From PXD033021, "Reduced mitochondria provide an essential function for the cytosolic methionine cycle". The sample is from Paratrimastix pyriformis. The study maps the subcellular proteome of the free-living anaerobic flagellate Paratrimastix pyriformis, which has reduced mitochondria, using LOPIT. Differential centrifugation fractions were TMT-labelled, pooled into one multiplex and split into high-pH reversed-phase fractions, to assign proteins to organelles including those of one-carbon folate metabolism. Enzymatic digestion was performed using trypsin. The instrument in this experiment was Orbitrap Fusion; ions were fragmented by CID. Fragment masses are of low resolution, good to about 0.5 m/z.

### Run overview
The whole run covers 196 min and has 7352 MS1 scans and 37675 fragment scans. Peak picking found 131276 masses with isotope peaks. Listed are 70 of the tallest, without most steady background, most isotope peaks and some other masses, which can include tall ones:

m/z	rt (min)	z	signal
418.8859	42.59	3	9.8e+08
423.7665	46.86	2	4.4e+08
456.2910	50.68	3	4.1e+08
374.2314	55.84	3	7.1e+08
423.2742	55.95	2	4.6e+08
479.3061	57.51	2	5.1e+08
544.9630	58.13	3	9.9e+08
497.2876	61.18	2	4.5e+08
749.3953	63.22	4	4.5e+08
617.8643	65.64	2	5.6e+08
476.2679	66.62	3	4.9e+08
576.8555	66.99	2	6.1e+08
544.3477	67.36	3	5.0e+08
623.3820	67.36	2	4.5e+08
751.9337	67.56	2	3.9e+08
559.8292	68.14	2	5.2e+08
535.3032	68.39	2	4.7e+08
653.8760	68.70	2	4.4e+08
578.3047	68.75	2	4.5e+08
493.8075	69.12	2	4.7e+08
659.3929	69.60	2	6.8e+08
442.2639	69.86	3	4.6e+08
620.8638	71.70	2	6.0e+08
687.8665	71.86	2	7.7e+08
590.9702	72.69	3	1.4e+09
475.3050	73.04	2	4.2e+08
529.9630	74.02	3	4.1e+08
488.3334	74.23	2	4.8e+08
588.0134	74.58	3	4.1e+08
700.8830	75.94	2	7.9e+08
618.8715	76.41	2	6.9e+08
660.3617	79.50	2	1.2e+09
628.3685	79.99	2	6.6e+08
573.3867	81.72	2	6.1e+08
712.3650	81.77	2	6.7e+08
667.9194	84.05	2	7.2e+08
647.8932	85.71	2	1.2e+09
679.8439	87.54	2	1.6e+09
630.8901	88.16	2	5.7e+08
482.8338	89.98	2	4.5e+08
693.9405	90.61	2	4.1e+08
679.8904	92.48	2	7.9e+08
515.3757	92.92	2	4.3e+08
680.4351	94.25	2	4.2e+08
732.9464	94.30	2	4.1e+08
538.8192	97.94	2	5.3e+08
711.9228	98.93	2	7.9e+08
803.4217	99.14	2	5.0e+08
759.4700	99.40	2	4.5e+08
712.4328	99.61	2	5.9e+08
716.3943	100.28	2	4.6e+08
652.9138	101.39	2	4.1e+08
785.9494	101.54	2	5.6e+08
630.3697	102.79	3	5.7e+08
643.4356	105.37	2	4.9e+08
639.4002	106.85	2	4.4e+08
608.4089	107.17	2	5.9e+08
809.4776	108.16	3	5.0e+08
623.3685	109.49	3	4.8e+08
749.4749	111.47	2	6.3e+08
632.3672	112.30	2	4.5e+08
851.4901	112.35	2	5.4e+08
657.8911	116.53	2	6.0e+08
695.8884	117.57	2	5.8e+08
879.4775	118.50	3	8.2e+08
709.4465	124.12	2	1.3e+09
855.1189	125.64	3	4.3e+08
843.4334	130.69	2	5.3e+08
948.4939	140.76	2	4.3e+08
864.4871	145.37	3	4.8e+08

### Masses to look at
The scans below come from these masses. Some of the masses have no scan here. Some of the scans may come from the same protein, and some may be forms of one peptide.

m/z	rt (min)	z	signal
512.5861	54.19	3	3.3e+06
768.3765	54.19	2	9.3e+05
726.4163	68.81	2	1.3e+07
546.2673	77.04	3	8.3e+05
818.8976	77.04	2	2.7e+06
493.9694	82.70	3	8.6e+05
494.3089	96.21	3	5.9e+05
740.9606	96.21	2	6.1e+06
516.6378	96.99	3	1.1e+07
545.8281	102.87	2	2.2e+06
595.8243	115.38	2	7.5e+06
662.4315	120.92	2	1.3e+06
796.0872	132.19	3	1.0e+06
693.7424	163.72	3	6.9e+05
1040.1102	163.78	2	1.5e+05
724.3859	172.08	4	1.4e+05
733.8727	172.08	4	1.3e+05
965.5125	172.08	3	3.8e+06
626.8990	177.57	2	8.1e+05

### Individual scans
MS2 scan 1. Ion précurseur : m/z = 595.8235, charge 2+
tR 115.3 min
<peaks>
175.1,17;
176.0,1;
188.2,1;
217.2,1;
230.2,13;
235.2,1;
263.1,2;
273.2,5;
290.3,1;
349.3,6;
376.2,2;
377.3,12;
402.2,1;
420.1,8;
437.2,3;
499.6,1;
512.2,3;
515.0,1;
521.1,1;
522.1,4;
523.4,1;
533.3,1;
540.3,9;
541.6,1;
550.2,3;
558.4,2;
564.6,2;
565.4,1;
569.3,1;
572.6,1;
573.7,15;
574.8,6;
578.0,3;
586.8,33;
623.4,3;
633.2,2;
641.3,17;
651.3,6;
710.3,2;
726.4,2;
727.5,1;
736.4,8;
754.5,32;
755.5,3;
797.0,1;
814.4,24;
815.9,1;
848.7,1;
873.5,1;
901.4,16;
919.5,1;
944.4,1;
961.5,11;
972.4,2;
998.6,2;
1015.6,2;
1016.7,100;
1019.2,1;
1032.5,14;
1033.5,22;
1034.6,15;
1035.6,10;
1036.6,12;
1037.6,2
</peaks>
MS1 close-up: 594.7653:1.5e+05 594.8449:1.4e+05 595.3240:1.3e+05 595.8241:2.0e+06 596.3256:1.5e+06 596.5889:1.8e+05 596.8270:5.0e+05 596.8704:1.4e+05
Suggested sequence: [+229.1629]-FYTIFDR (prob. 99%)
Fragment assignments: 175.1 is y(1), 273.2 is y(2)-NH3, 349.3 is a(1), 377.3 is b(1), 420.1 is y(3)-NH3, 437.2 is y(3), 512.2 is a(2), 522.1 is b(2)-H2O, 540.3 is b(2), 550.2 is y(4), 586.8 is precursor-H2O^2, 623.4 is b(3)-H2O, 641.3 is b(3), 651.3 is y(5), 726.4 is a(4), 736.4 is b(4)-H2O, 754.5 is b(4), 755.5 is b(4) isotope, 814.4 is y(6), 901.4 is b(5), 998.6 is b(6)-H2O, 1016.7 is b(6)

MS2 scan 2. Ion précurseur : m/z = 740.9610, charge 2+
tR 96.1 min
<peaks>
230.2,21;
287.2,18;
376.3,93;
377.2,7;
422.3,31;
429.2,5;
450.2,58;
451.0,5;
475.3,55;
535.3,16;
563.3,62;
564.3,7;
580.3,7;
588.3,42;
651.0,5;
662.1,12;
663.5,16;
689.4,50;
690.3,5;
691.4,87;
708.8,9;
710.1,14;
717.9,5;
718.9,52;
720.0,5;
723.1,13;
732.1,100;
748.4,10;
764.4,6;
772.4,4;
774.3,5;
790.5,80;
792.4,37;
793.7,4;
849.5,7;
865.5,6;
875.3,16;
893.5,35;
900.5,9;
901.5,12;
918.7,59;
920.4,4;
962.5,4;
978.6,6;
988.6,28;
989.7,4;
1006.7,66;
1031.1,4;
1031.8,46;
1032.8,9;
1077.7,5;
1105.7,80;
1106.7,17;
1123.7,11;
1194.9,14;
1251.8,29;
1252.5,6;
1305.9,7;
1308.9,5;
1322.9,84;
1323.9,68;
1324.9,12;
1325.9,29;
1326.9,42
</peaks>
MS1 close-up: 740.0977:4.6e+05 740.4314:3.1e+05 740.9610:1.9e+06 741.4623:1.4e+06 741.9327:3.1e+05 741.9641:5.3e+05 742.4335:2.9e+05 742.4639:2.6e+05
Suggested sequence: [+229.1629]-GYLQTTLVK[+229.1629] (prob. 99%)
Fragment assignments: 287.2 is b(1), 376.3 is y(1), 377.2 is y(1) isotope, 422.3 is a(2), 450.2 is b(2), 475.3 is y(2), 535.3 is a(3), 563.3 is b(3), 564.3 is b(3) isotope, 588.3 is y(3), 689.4 is y(4), 690.3 is y(4) isotope, 691.4 is b(4), 732.1 is precursor-H2O^2, 764.4 is a(5), 774.3 is b(5)-H2O, 790.5 is y(5), 792.4 is b(5), 865.5 is a(6), 875.3 is b(6)-H2O, 893.5 is b(6), 900.5 is y(6)-H2O, 901.5 is y(6)-NH3, 918.7 is y(6), 978.6 is a(7), 988.6 is b(7)-H2O, 1006.7 is b(7), 1031.8 is y(7), 1032.8 is y(7) isotope, 1077.7 is a(8), 1105.7 is b(8), 1106.7 is b(8) isotope, 1194.9 is y(8)

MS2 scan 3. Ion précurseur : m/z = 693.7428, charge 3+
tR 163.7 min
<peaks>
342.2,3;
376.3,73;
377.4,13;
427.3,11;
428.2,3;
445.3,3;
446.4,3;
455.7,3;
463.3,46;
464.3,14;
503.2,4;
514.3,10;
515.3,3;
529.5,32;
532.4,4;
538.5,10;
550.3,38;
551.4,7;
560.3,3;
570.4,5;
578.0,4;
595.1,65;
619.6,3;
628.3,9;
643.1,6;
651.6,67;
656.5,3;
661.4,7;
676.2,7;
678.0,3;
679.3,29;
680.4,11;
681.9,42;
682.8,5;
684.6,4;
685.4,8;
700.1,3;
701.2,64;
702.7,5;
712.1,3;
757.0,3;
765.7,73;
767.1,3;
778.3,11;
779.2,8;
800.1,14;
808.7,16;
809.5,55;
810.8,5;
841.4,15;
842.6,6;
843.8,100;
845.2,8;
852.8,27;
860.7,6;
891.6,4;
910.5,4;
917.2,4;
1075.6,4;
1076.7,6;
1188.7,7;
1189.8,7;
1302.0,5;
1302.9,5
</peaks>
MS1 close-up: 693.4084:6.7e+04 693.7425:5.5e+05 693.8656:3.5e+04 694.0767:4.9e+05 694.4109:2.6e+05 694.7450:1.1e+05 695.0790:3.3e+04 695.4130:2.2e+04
Suggested sequence: [+229.1629]-NLIDGVSFLLVESSK[+229.1629] (prob. 99%)
Fragment assignments: 376.3 is y(1), 377.4 is y(1) isotope, 445.3 is y(2)-H2O, 463.3 is y(2), 464.3 is y(2) isotope, 529.5 is b(8)-H2O^2, 538.5 is b(8)^2, 550.3 is y(3), 551.4 is y(3) isotope, 570.4 is b(3), 595.1 is b(9)^2, 651.6 is b(10)^2, 661.4 is y(4)-H2O, 679.3 is y(4), 680.4 is y(4) isotope, 685.4 is b(4), 701.2 is b(11)^2, 765.7 is b(12)^2, 778.3 is y(5), 800.1 is b(13)-H2O^2, 808.7 is b(13)^2, 841.4 is b(6), 842.6 is b(6) isotope, 843.8 is b(14)-H2O^2, 852.8 is b(14)^2, 891.6 is y(6), 910.5 is b(7)-H2O, 1075.6 is b(8), 1188.7 is b(9)

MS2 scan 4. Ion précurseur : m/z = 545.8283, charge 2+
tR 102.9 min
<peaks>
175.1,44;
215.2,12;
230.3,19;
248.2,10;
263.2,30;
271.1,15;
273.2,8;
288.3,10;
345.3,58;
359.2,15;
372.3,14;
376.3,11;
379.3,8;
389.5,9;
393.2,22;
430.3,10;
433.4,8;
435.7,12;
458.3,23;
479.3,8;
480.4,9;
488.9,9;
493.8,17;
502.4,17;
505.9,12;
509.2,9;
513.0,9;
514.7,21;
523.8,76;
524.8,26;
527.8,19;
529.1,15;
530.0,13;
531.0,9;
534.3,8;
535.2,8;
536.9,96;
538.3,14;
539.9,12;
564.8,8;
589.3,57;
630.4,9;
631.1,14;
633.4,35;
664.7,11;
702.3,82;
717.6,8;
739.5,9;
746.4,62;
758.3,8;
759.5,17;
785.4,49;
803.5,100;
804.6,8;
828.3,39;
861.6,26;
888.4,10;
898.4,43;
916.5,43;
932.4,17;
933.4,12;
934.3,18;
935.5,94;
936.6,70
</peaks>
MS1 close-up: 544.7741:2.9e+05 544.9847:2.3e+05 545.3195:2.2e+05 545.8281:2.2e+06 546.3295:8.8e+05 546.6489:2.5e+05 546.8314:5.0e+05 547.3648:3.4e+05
Suggested sequence: [+229.1629]-DIMLTLR (prob. 99%)
Fragment assignments: 175.1 is y(1), 288.3 is y(2), 345.3 is b(1), 430.3 is a(2), 458.3 is b(2), 502.4 is y(4), 536.9 is precursor-H2O^2, 589.3 is b(3), 633.4 is y(5), 702.3 is b(4), 746.4 is y(6), 785.4 is b(5)-H2O, 803.5 is b(5), 804.6 is b(5) isotope, 916.5 is b(6)

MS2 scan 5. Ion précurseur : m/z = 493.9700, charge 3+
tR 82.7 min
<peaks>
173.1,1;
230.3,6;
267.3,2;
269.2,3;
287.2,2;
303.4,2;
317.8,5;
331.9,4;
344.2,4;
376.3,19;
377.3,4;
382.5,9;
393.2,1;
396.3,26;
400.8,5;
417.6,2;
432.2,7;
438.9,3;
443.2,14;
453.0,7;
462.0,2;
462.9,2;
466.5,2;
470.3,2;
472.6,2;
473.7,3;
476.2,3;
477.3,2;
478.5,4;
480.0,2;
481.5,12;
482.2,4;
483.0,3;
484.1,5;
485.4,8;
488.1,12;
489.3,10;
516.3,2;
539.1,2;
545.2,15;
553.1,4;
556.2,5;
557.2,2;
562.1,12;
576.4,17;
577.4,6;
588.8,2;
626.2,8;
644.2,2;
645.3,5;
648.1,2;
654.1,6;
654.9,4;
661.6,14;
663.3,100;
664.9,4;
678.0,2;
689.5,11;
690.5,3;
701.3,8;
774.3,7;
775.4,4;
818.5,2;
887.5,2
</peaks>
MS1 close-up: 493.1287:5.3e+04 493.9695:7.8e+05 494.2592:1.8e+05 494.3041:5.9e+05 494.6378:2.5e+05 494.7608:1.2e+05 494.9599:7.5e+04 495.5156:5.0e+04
Suggested sequence: [+229.1629]-FREELSLK[+229.1629] (prob. 99%)
Fragment assignments: 376.3 is y(1), 396.3 is b(4)^2, 453.0 is b(5)^2, 576.4 is y(3), 577.4 is y(3) isotope, 689.5 is y(4), 690.5 is y(4) isotope

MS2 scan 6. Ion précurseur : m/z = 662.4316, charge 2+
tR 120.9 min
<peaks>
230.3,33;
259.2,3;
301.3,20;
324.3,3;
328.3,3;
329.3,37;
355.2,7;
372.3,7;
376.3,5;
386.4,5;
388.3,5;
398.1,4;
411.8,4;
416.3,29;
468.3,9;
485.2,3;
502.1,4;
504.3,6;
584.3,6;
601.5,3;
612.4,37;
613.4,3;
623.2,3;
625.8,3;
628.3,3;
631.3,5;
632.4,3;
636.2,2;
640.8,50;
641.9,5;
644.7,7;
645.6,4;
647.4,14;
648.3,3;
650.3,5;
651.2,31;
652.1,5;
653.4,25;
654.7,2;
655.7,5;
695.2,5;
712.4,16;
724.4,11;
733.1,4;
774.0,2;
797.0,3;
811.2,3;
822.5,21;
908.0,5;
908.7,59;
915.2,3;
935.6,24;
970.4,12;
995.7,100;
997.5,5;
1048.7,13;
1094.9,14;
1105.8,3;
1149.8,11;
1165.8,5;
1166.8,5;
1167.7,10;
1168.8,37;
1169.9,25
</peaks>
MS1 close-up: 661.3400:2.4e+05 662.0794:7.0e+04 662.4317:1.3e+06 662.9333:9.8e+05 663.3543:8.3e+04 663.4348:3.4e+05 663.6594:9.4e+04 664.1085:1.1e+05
Suggested sequence: [+229.1629]-VSPVPLLLTR (prob. 99%)
Fragment assignments: 259.2 is y(2)-NH3, 301.3 is a(1), 329.3 is b(1), 372.3 is y(3)-NH3, 388.3 is a(2), 416.3 is b(2), 584.3 is a(4), 612.4 is b(4), 613.4 is b(4) isotope, 653.4 is precursor-H2O^2, 712.4 is y(6), 822.5 is b(6), 908.7 is y(8), 935.6 is b(7), 995.7 is y(9), 1048.7 is b(8), 1149.8 is b(9)

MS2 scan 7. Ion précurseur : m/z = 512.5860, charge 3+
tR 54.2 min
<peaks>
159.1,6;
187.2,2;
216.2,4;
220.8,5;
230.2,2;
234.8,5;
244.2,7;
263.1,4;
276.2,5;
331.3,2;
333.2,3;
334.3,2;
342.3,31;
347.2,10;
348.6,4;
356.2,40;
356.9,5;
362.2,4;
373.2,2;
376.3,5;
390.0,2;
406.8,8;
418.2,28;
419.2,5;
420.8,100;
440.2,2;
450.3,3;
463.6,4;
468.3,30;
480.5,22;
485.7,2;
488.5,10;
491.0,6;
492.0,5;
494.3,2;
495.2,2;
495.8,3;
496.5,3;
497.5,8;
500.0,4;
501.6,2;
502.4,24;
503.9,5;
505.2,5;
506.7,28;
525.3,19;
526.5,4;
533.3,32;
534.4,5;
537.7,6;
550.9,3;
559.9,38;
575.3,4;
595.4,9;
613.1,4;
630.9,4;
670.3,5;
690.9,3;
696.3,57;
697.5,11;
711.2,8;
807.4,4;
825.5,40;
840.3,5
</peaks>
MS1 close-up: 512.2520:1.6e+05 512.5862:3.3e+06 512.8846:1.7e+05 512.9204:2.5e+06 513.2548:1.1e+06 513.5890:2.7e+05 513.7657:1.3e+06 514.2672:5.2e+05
Suggested sequence: [+229.1629]-THGWEYDAATR (prob. 99%)
Fragment assignments: 159.1 is imm(W), 276.2 is y(2), 331.3 is b(1), 347.2 is y(3), 356.2 is b(4)^2, 418.2 is y(4), 419.2 is y(4) isotope, 420.8 is b(5)^2, 468.3 is b(2), 502.4 is b(6)^2, 525.3 is b(3), 526.5 is b(3) isotope, 533.3 is y(5), 534.4 is y(5) isotope, 559.9 is b(7)^2, 595.4 is b(8)^2, 630.9 is b(9)^2, 696.3 is y(6), 697.5 is y(6) isotope, 825.5 is y(7), 840.3 is b(5)

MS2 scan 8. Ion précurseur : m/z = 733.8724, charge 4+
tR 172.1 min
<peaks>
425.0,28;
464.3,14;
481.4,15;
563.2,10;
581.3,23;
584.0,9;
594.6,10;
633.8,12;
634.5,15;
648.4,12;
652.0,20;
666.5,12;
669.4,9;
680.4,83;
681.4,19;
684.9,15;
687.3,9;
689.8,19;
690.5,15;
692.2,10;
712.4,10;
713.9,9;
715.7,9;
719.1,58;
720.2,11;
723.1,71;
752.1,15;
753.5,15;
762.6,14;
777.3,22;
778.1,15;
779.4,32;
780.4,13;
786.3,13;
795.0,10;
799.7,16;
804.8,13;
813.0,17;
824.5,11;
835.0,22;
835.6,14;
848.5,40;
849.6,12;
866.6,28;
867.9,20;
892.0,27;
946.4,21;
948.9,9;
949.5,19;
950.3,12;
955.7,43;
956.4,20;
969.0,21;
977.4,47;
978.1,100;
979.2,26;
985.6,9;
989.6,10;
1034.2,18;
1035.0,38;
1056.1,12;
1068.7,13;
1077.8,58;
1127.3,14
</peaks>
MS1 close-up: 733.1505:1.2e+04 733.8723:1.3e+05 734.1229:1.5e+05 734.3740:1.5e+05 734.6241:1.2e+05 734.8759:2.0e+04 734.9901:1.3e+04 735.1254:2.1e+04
Suggested sequence: no confident match

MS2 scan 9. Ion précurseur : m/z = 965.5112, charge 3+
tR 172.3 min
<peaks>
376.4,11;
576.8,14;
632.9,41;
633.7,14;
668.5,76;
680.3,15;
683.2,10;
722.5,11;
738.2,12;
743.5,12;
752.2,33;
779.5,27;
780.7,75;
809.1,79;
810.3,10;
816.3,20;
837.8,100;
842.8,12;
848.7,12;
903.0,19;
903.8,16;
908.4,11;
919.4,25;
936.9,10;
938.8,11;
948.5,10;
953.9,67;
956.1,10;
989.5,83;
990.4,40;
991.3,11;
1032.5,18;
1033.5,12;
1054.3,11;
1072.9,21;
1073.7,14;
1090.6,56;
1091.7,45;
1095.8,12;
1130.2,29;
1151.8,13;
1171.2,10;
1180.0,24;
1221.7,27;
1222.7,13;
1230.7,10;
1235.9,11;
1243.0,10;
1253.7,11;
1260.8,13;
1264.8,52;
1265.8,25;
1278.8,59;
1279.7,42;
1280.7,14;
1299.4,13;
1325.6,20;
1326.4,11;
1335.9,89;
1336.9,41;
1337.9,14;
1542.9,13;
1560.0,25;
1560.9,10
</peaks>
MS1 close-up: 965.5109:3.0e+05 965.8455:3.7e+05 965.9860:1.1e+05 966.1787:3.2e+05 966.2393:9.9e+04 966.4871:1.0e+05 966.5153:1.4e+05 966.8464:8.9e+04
Suggested sequence: [+229.1629]-SYTVVSIGDIAPALGMTPDEALAFAR (prob. 90%)
Fragment assignments: 743.5 is b(13)-H2O^2, 779.5 is b(5), 780.7 is y(15)^2, 809.1 is b(14)^2, 816.3 is y(16)^2, 837.8 is b(15)^2, 848.7 is b(6)-H2O, 903.0 is b(16)^2, 953.9 is b(17)^2, 989.5 is y(9), 990.4 is y(9) isotope, 1073.7 is y(10)-NH3, 1090.6 is y(10), 1091.7 is y(10) isotope, 1151.8 is b(9), 1221.7 is y(11), 1222.7 is y(11) isotope, 1260.8 is y(12)-H2O, 1264.8 is b(10), 1265.8 is b(10) isotope, 1278.8 is y(12), 1279.7 is y(12) isotope, 1325.6 is b(24)^2, 1335.9 is b(11), 1336.9 is b(11) isotope, 1542.9 is y(15)-NH3, 1560.0 is y(15), 1560.9 is y(15) isotope

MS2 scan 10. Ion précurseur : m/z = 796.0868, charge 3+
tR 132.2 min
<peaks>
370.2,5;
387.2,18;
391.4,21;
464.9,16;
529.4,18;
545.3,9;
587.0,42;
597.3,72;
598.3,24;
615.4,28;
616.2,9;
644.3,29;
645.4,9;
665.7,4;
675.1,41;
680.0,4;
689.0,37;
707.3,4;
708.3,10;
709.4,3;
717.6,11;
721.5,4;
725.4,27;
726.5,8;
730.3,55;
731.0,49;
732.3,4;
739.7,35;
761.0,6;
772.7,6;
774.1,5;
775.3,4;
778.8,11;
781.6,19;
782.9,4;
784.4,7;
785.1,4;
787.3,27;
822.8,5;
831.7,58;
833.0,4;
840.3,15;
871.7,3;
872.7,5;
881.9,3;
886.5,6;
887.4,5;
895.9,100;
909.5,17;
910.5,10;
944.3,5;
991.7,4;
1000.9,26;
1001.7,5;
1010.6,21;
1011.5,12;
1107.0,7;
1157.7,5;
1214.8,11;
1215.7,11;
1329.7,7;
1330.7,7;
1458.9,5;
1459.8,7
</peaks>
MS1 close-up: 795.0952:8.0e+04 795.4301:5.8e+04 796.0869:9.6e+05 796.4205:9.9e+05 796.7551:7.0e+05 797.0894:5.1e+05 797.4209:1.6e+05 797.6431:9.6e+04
Suggested sequence: [+229.1629]-AMLVHFEDGFTLAQPLPDR (prob. 99%)
Fragment assignments: 370.2 is y(3)-NH3, 387.2 is y(3), 391.4 is b(5)^2, 464.9 is b(6)^2, 529.4 is b(7)^2, 545.3 is b(3), 587.0 is b(8)^2, 597.3 is y(5), 598.3 is y(5) isotope, 615.4 is b(9)^2, 644.3 is b(4), 645.4 is b(4) isotope, 680.0 is b(10)-H2O^2, 689.0 is b(10)^2, 708.3 is y(6)-NH3, 709.4 is y(6)-NH3 isotope, 725.4 is y(6), 726.5 is y(6) isotope, 730.3 is y(13)^2 or b(11)-H2O^2, 739.7 is b(11)^2, 831.7 is b(13)^2, 886.5 is b(14)-H2O^2, 895.9 is b(14)^2, 909.5 is y(8), 991.7 is b(16)-H2O^2, 1000.9 is b(16)^2, 1010.6 is y(9), 1011.5 is y(9) isotope, 1157.7 is y(10), 1214.8 is y(11), 1329.7 is y(12), 1330.7 is y(12) isotope, 1458.9 is y(13), 1459.8 is b(11)-H2O

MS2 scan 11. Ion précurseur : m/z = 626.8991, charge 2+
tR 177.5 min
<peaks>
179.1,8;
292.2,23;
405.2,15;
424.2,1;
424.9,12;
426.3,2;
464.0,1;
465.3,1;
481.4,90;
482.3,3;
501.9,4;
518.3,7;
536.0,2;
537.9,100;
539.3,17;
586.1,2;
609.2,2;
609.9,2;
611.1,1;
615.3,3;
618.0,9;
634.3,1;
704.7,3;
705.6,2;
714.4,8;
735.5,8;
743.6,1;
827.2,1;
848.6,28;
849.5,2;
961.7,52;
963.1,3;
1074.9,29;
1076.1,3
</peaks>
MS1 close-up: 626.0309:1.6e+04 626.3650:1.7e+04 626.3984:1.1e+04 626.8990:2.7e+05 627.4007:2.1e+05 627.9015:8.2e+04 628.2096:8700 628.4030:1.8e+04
Suggested sequence: not identified

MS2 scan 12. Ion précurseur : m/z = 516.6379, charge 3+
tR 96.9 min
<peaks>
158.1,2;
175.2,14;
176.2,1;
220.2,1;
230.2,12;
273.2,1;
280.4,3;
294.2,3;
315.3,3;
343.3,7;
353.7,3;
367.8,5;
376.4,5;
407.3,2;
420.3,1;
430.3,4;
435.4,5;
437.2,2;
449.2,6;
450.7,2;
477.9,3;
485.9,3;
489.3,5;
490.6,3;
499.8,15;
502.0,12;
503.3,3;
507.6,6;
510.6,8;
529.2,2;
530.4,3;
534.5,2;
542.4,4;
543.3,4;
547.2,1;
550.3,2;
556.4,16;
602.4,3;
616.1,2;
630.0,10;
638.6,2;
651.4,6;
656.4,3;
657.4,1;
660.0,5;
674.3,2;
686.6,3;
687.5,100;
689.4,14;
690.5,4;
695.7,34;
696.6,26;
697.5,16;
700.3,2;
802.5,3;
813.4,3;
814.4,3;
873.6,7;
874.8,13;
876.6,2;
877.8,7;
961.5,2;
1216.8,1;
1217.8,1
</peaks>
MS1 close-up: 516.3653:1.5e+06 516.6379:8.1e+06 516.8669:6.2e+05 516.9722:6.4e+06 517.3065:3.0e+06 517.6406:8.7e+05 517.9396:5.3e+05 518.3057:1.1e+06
Relative to scan 1, this peptide measures about 357.26 Da heavier. Recurring here: that scan's y(1), y(3), y(4) and y(5).
Suggested sequence: [+229.1629]-K[+229.1629]FYTIFDR (prob. 99%)
Fragment assignments: 175.2 is y(1), 294.2 is b(1)^2, 367.8 is b(2)^2, 437.2 is y(3), 449.2 is b(3)^2, 499.8 is b(4)^2, 550.3 is y(4), 556.4 is b(5)^2, 630.0 is b(6)^2, 651.4 is y(5), 687.5 is b(7)^2, 961.5 is y(7)

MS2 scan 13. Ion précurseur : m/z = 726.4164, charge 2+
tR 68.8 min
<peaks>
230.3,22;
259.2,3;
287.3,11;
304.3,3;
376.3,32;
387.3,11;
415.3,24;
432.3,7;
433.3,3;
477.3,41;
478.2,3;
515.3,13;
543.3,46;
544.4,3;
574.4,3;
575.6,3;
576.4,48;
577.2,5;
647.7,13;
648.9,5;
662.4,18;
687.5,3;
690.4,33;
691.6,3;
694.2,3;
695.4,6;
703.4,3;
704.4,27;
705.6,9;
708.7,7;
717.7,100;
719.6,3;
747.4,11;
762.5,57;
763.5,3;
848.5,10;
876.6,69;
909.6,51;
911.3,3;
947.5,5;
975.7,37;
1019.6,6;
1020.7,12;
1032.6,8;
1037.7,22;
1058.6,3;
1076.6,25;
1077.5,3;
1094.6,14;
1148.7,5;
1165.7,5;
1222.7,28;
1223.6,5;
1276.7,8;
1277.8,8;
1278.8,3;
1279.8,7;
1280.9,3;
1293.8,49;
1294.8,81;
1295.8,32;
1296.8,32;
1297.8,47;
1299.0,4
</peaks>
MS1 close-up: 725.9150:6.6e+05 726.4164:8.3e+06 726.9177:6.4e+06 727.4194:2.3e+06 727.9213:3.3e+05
Suggested sequence: [+229.1629]-GQQFGEVTK[+229.1629] (prob. 99%)
Fragment assignments: 259.2 is a(1), 287.3 is b(1), 376.3 is y(1), 387.3 is a(2), 415.3 is b(2), 477.3 is y(2), 478.2 is y(2) isotope, 515.3 is a(3), 543.3 is b(3), 544.4 is b(3) isotope, 576.4 is y(3), 577.2 is y(3) isotope, 662.4 is a(4), 687.5 is y(4)-H2O, 690.4 is b(4), 691.6 is b(4) isotope, 717.7 is precursor-H2O^2, 747.4 is b(5), 762.5 is y(5), 763.5 is y(5) isotope, 848.5 is a(6), 876.6 is b(6), 909.6 is y(6), 947.5 is a(7), 975.7 is b(7), 1019.6 is y(7)-H2O, 1020.7 is y(7)-NH3, 1037.7 is y(7), 1058.6 is b(8)-H2O, 1076.6 is b(8), 1077.5 is b(8) isotope, 1148.7 is y(8)-NH3, 1165.7 is y(8)

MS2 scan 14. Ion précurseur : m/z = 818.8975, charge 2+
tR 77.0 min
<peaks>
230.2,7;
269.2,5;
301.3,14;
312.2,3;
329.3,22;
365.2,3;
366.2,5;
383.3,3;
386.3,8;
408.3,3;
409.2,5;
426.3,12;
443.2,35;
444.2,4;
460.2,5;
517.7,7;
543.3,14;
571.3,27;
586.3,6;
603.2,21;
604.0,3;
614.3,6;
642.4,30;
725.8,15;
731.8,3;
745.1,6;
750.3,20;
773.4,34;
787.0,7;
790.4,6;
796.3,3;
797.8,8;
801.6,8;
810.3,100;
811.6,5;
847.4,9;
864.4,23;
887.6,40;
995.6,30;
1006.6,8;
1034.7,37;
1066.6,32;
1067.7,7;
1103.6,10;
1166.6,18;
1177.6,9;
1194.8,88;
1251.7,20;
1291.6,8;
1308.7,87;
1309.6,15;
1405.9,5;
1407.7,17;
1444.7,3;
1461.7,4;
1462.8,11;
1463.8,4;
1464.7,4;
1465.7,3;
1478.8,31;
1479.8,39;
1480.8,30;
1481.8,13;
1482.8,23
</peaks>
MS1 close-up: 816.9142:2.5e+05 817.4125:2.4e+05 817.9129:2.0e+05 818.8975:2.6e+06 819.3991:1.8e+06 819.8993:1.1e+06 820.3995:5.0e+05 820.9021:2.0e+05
Suggested sequence: [+229.1629]-VGGQAMNFC[+57.0215]PNGR (prob. 99%)
Fragment assignments: 301.3 is a(1), 329.3 is b(1), 386.3 is b(2), 426.3 is y(4)-NH3 or b(3)-NH3, 443.2 is y(4) or b(3), 543.3 is a(4), 571.3 is b(4), 586.3 is y(5)-NH3, 603.2 is y(5), 614.3 is a(5), 642.4 is b(5), 750.3 is y(6), 773.4 is b(6), 810.3 is precursor-H2O^2, 847.4 is y(7)-NH3, 864.4 is y(7), 887.6 is b(7), 995.6 is y(8), 1006.6 is a(8), 1034.7 is b(8), 1066.6 is y(9), 1067.7 is y(9) isotope, 1166.6 is a(9), 1177.6 is b(9)-NH3 or y(10)-NH3, 1194.8 is y(10) or b(9), 1251.7 is y(11), 1291.6 is b(10), 1308.7 is y(12), 1309.6 is y(12) isotope, 1405.9 is b(11), 1444.7 is b(12)-H2O, 1462.8 is b(12), 1463.8 is b(12) isotope

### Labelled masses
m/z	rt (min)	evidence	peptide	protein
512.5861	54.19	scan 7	[+229.1629]-THGWEYDAATR	COP9 signalosome complex subunit 8 (A0ABQ8UD86)
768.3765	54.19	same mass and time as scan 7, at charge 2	[+229.1629]-THGWEYDAATR	COP9 signalosome complex subunit 8 (A0ABQ8UD86)
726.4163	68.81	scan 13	[+229.1629]-GQQFGEVTK[+229.1629]	Cathepsin D (A0ABQ8US88)
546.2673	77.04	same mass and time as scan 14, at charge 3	[+229.1629]-VGGQAMNFC[+57.0215]PNGR	Cathepsin D (A0ABQ8US88)
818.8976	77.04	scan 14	[+229.1629]-VGGQAMNFC[+57.0215]PNGR	Cathepsin D (A0ABQ8US88)
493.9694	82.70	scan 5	[+229.1629]-FREELSLK[+229.1629]	WD40 repeat protein (A0ABQ8UMF2)
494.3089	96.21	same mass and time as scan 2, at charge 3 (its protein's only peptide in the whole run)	[+229.1629]-GYLQTTLVK[+229.1629]	CPBP family intramembrane metalloprotease (A0ABQ8UWB1) (rests on one peptide)
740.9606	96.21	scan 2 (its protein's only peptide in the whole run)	[+229.1629]-GYLQTTLVK[+229.1629]	CPBP family intramembrane metalloprotease (A0ABQ8UWB1) (rests on one peptide)
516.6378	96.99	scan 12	[+229.1629]-K[+229.1629]FYTIFDR	Cathepsin D (A0ABQ8US88)
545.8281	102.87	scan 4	[+229.1629]-DIMLTLR	WD40 repeat protein (A0ABQ8UMF2)
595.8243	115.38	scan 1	[+229.1629]-FYTIFDR	Cathepsin D (A0ABQ8US88)
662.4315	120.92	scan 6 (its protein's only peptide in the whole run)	[+229.1629]-VSPVPLLLTR	Ribonucleases P/MRP protein subunit RPP40 (A0ABQ8URI4) (rests on one peptide)
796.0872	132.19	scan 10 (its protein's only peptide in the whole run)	[+229.1629]-AMLVHFEDGFTLAQPLPDR	Uncharacterized protein (A0ABQ8UFB6) (rests on one peptide)
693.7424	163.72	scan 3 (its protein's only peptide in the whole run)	[+229.1629]-NLIDGVSFLLVESSK[+229.1629]	COMMD2 protein (A0ABQ8UFY5) (rests on one peptide)
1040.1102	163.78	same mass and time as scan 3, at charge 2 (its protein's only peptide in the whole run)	[+229.1629]-NLIDGVSFLLVESSK[+229.1629]	COMMD2 protein (A0ABQ8UFY5) (rests on one peptide)
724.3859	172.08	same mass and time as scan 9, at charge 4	[+229.1629]-SYTVVSIGDIAPALGMTPDEALAFAR	COP9 signalosome complex subunit 8 (A0ABQ8UD86)
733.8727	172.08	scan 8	unknown	-
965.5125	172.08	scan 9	[+229.1629]-SYTVVSIGDIAPALGMTPDEALAFAR	COP9 signalosome complex subunit 8 (A0ABQ8UD86)
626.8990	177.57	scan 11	unknown	-

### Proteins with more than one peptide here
- Scans 1, 12, 13 and 14: 4 peptides of Cathepsin D (PAPYR_3404, A0ABQ8US88). These scans cover residues 1443-1451, 1541-1553 and 1648-1655 of its 1668 residues.
- Scans 4 and 5: 2 peptides of WD40 repeat protein (PAPYR_3362, A0ABQ8UMF2). These scans cover residues 141-147 and 447-454 of its 486 residues.
- Scans 7 and 9: 2 peptides of COP9 signalosome complex subunit 8 (PAPYR_8876, A0ABQ8UD86). These scans cover residues 131-167 of its 200 residues.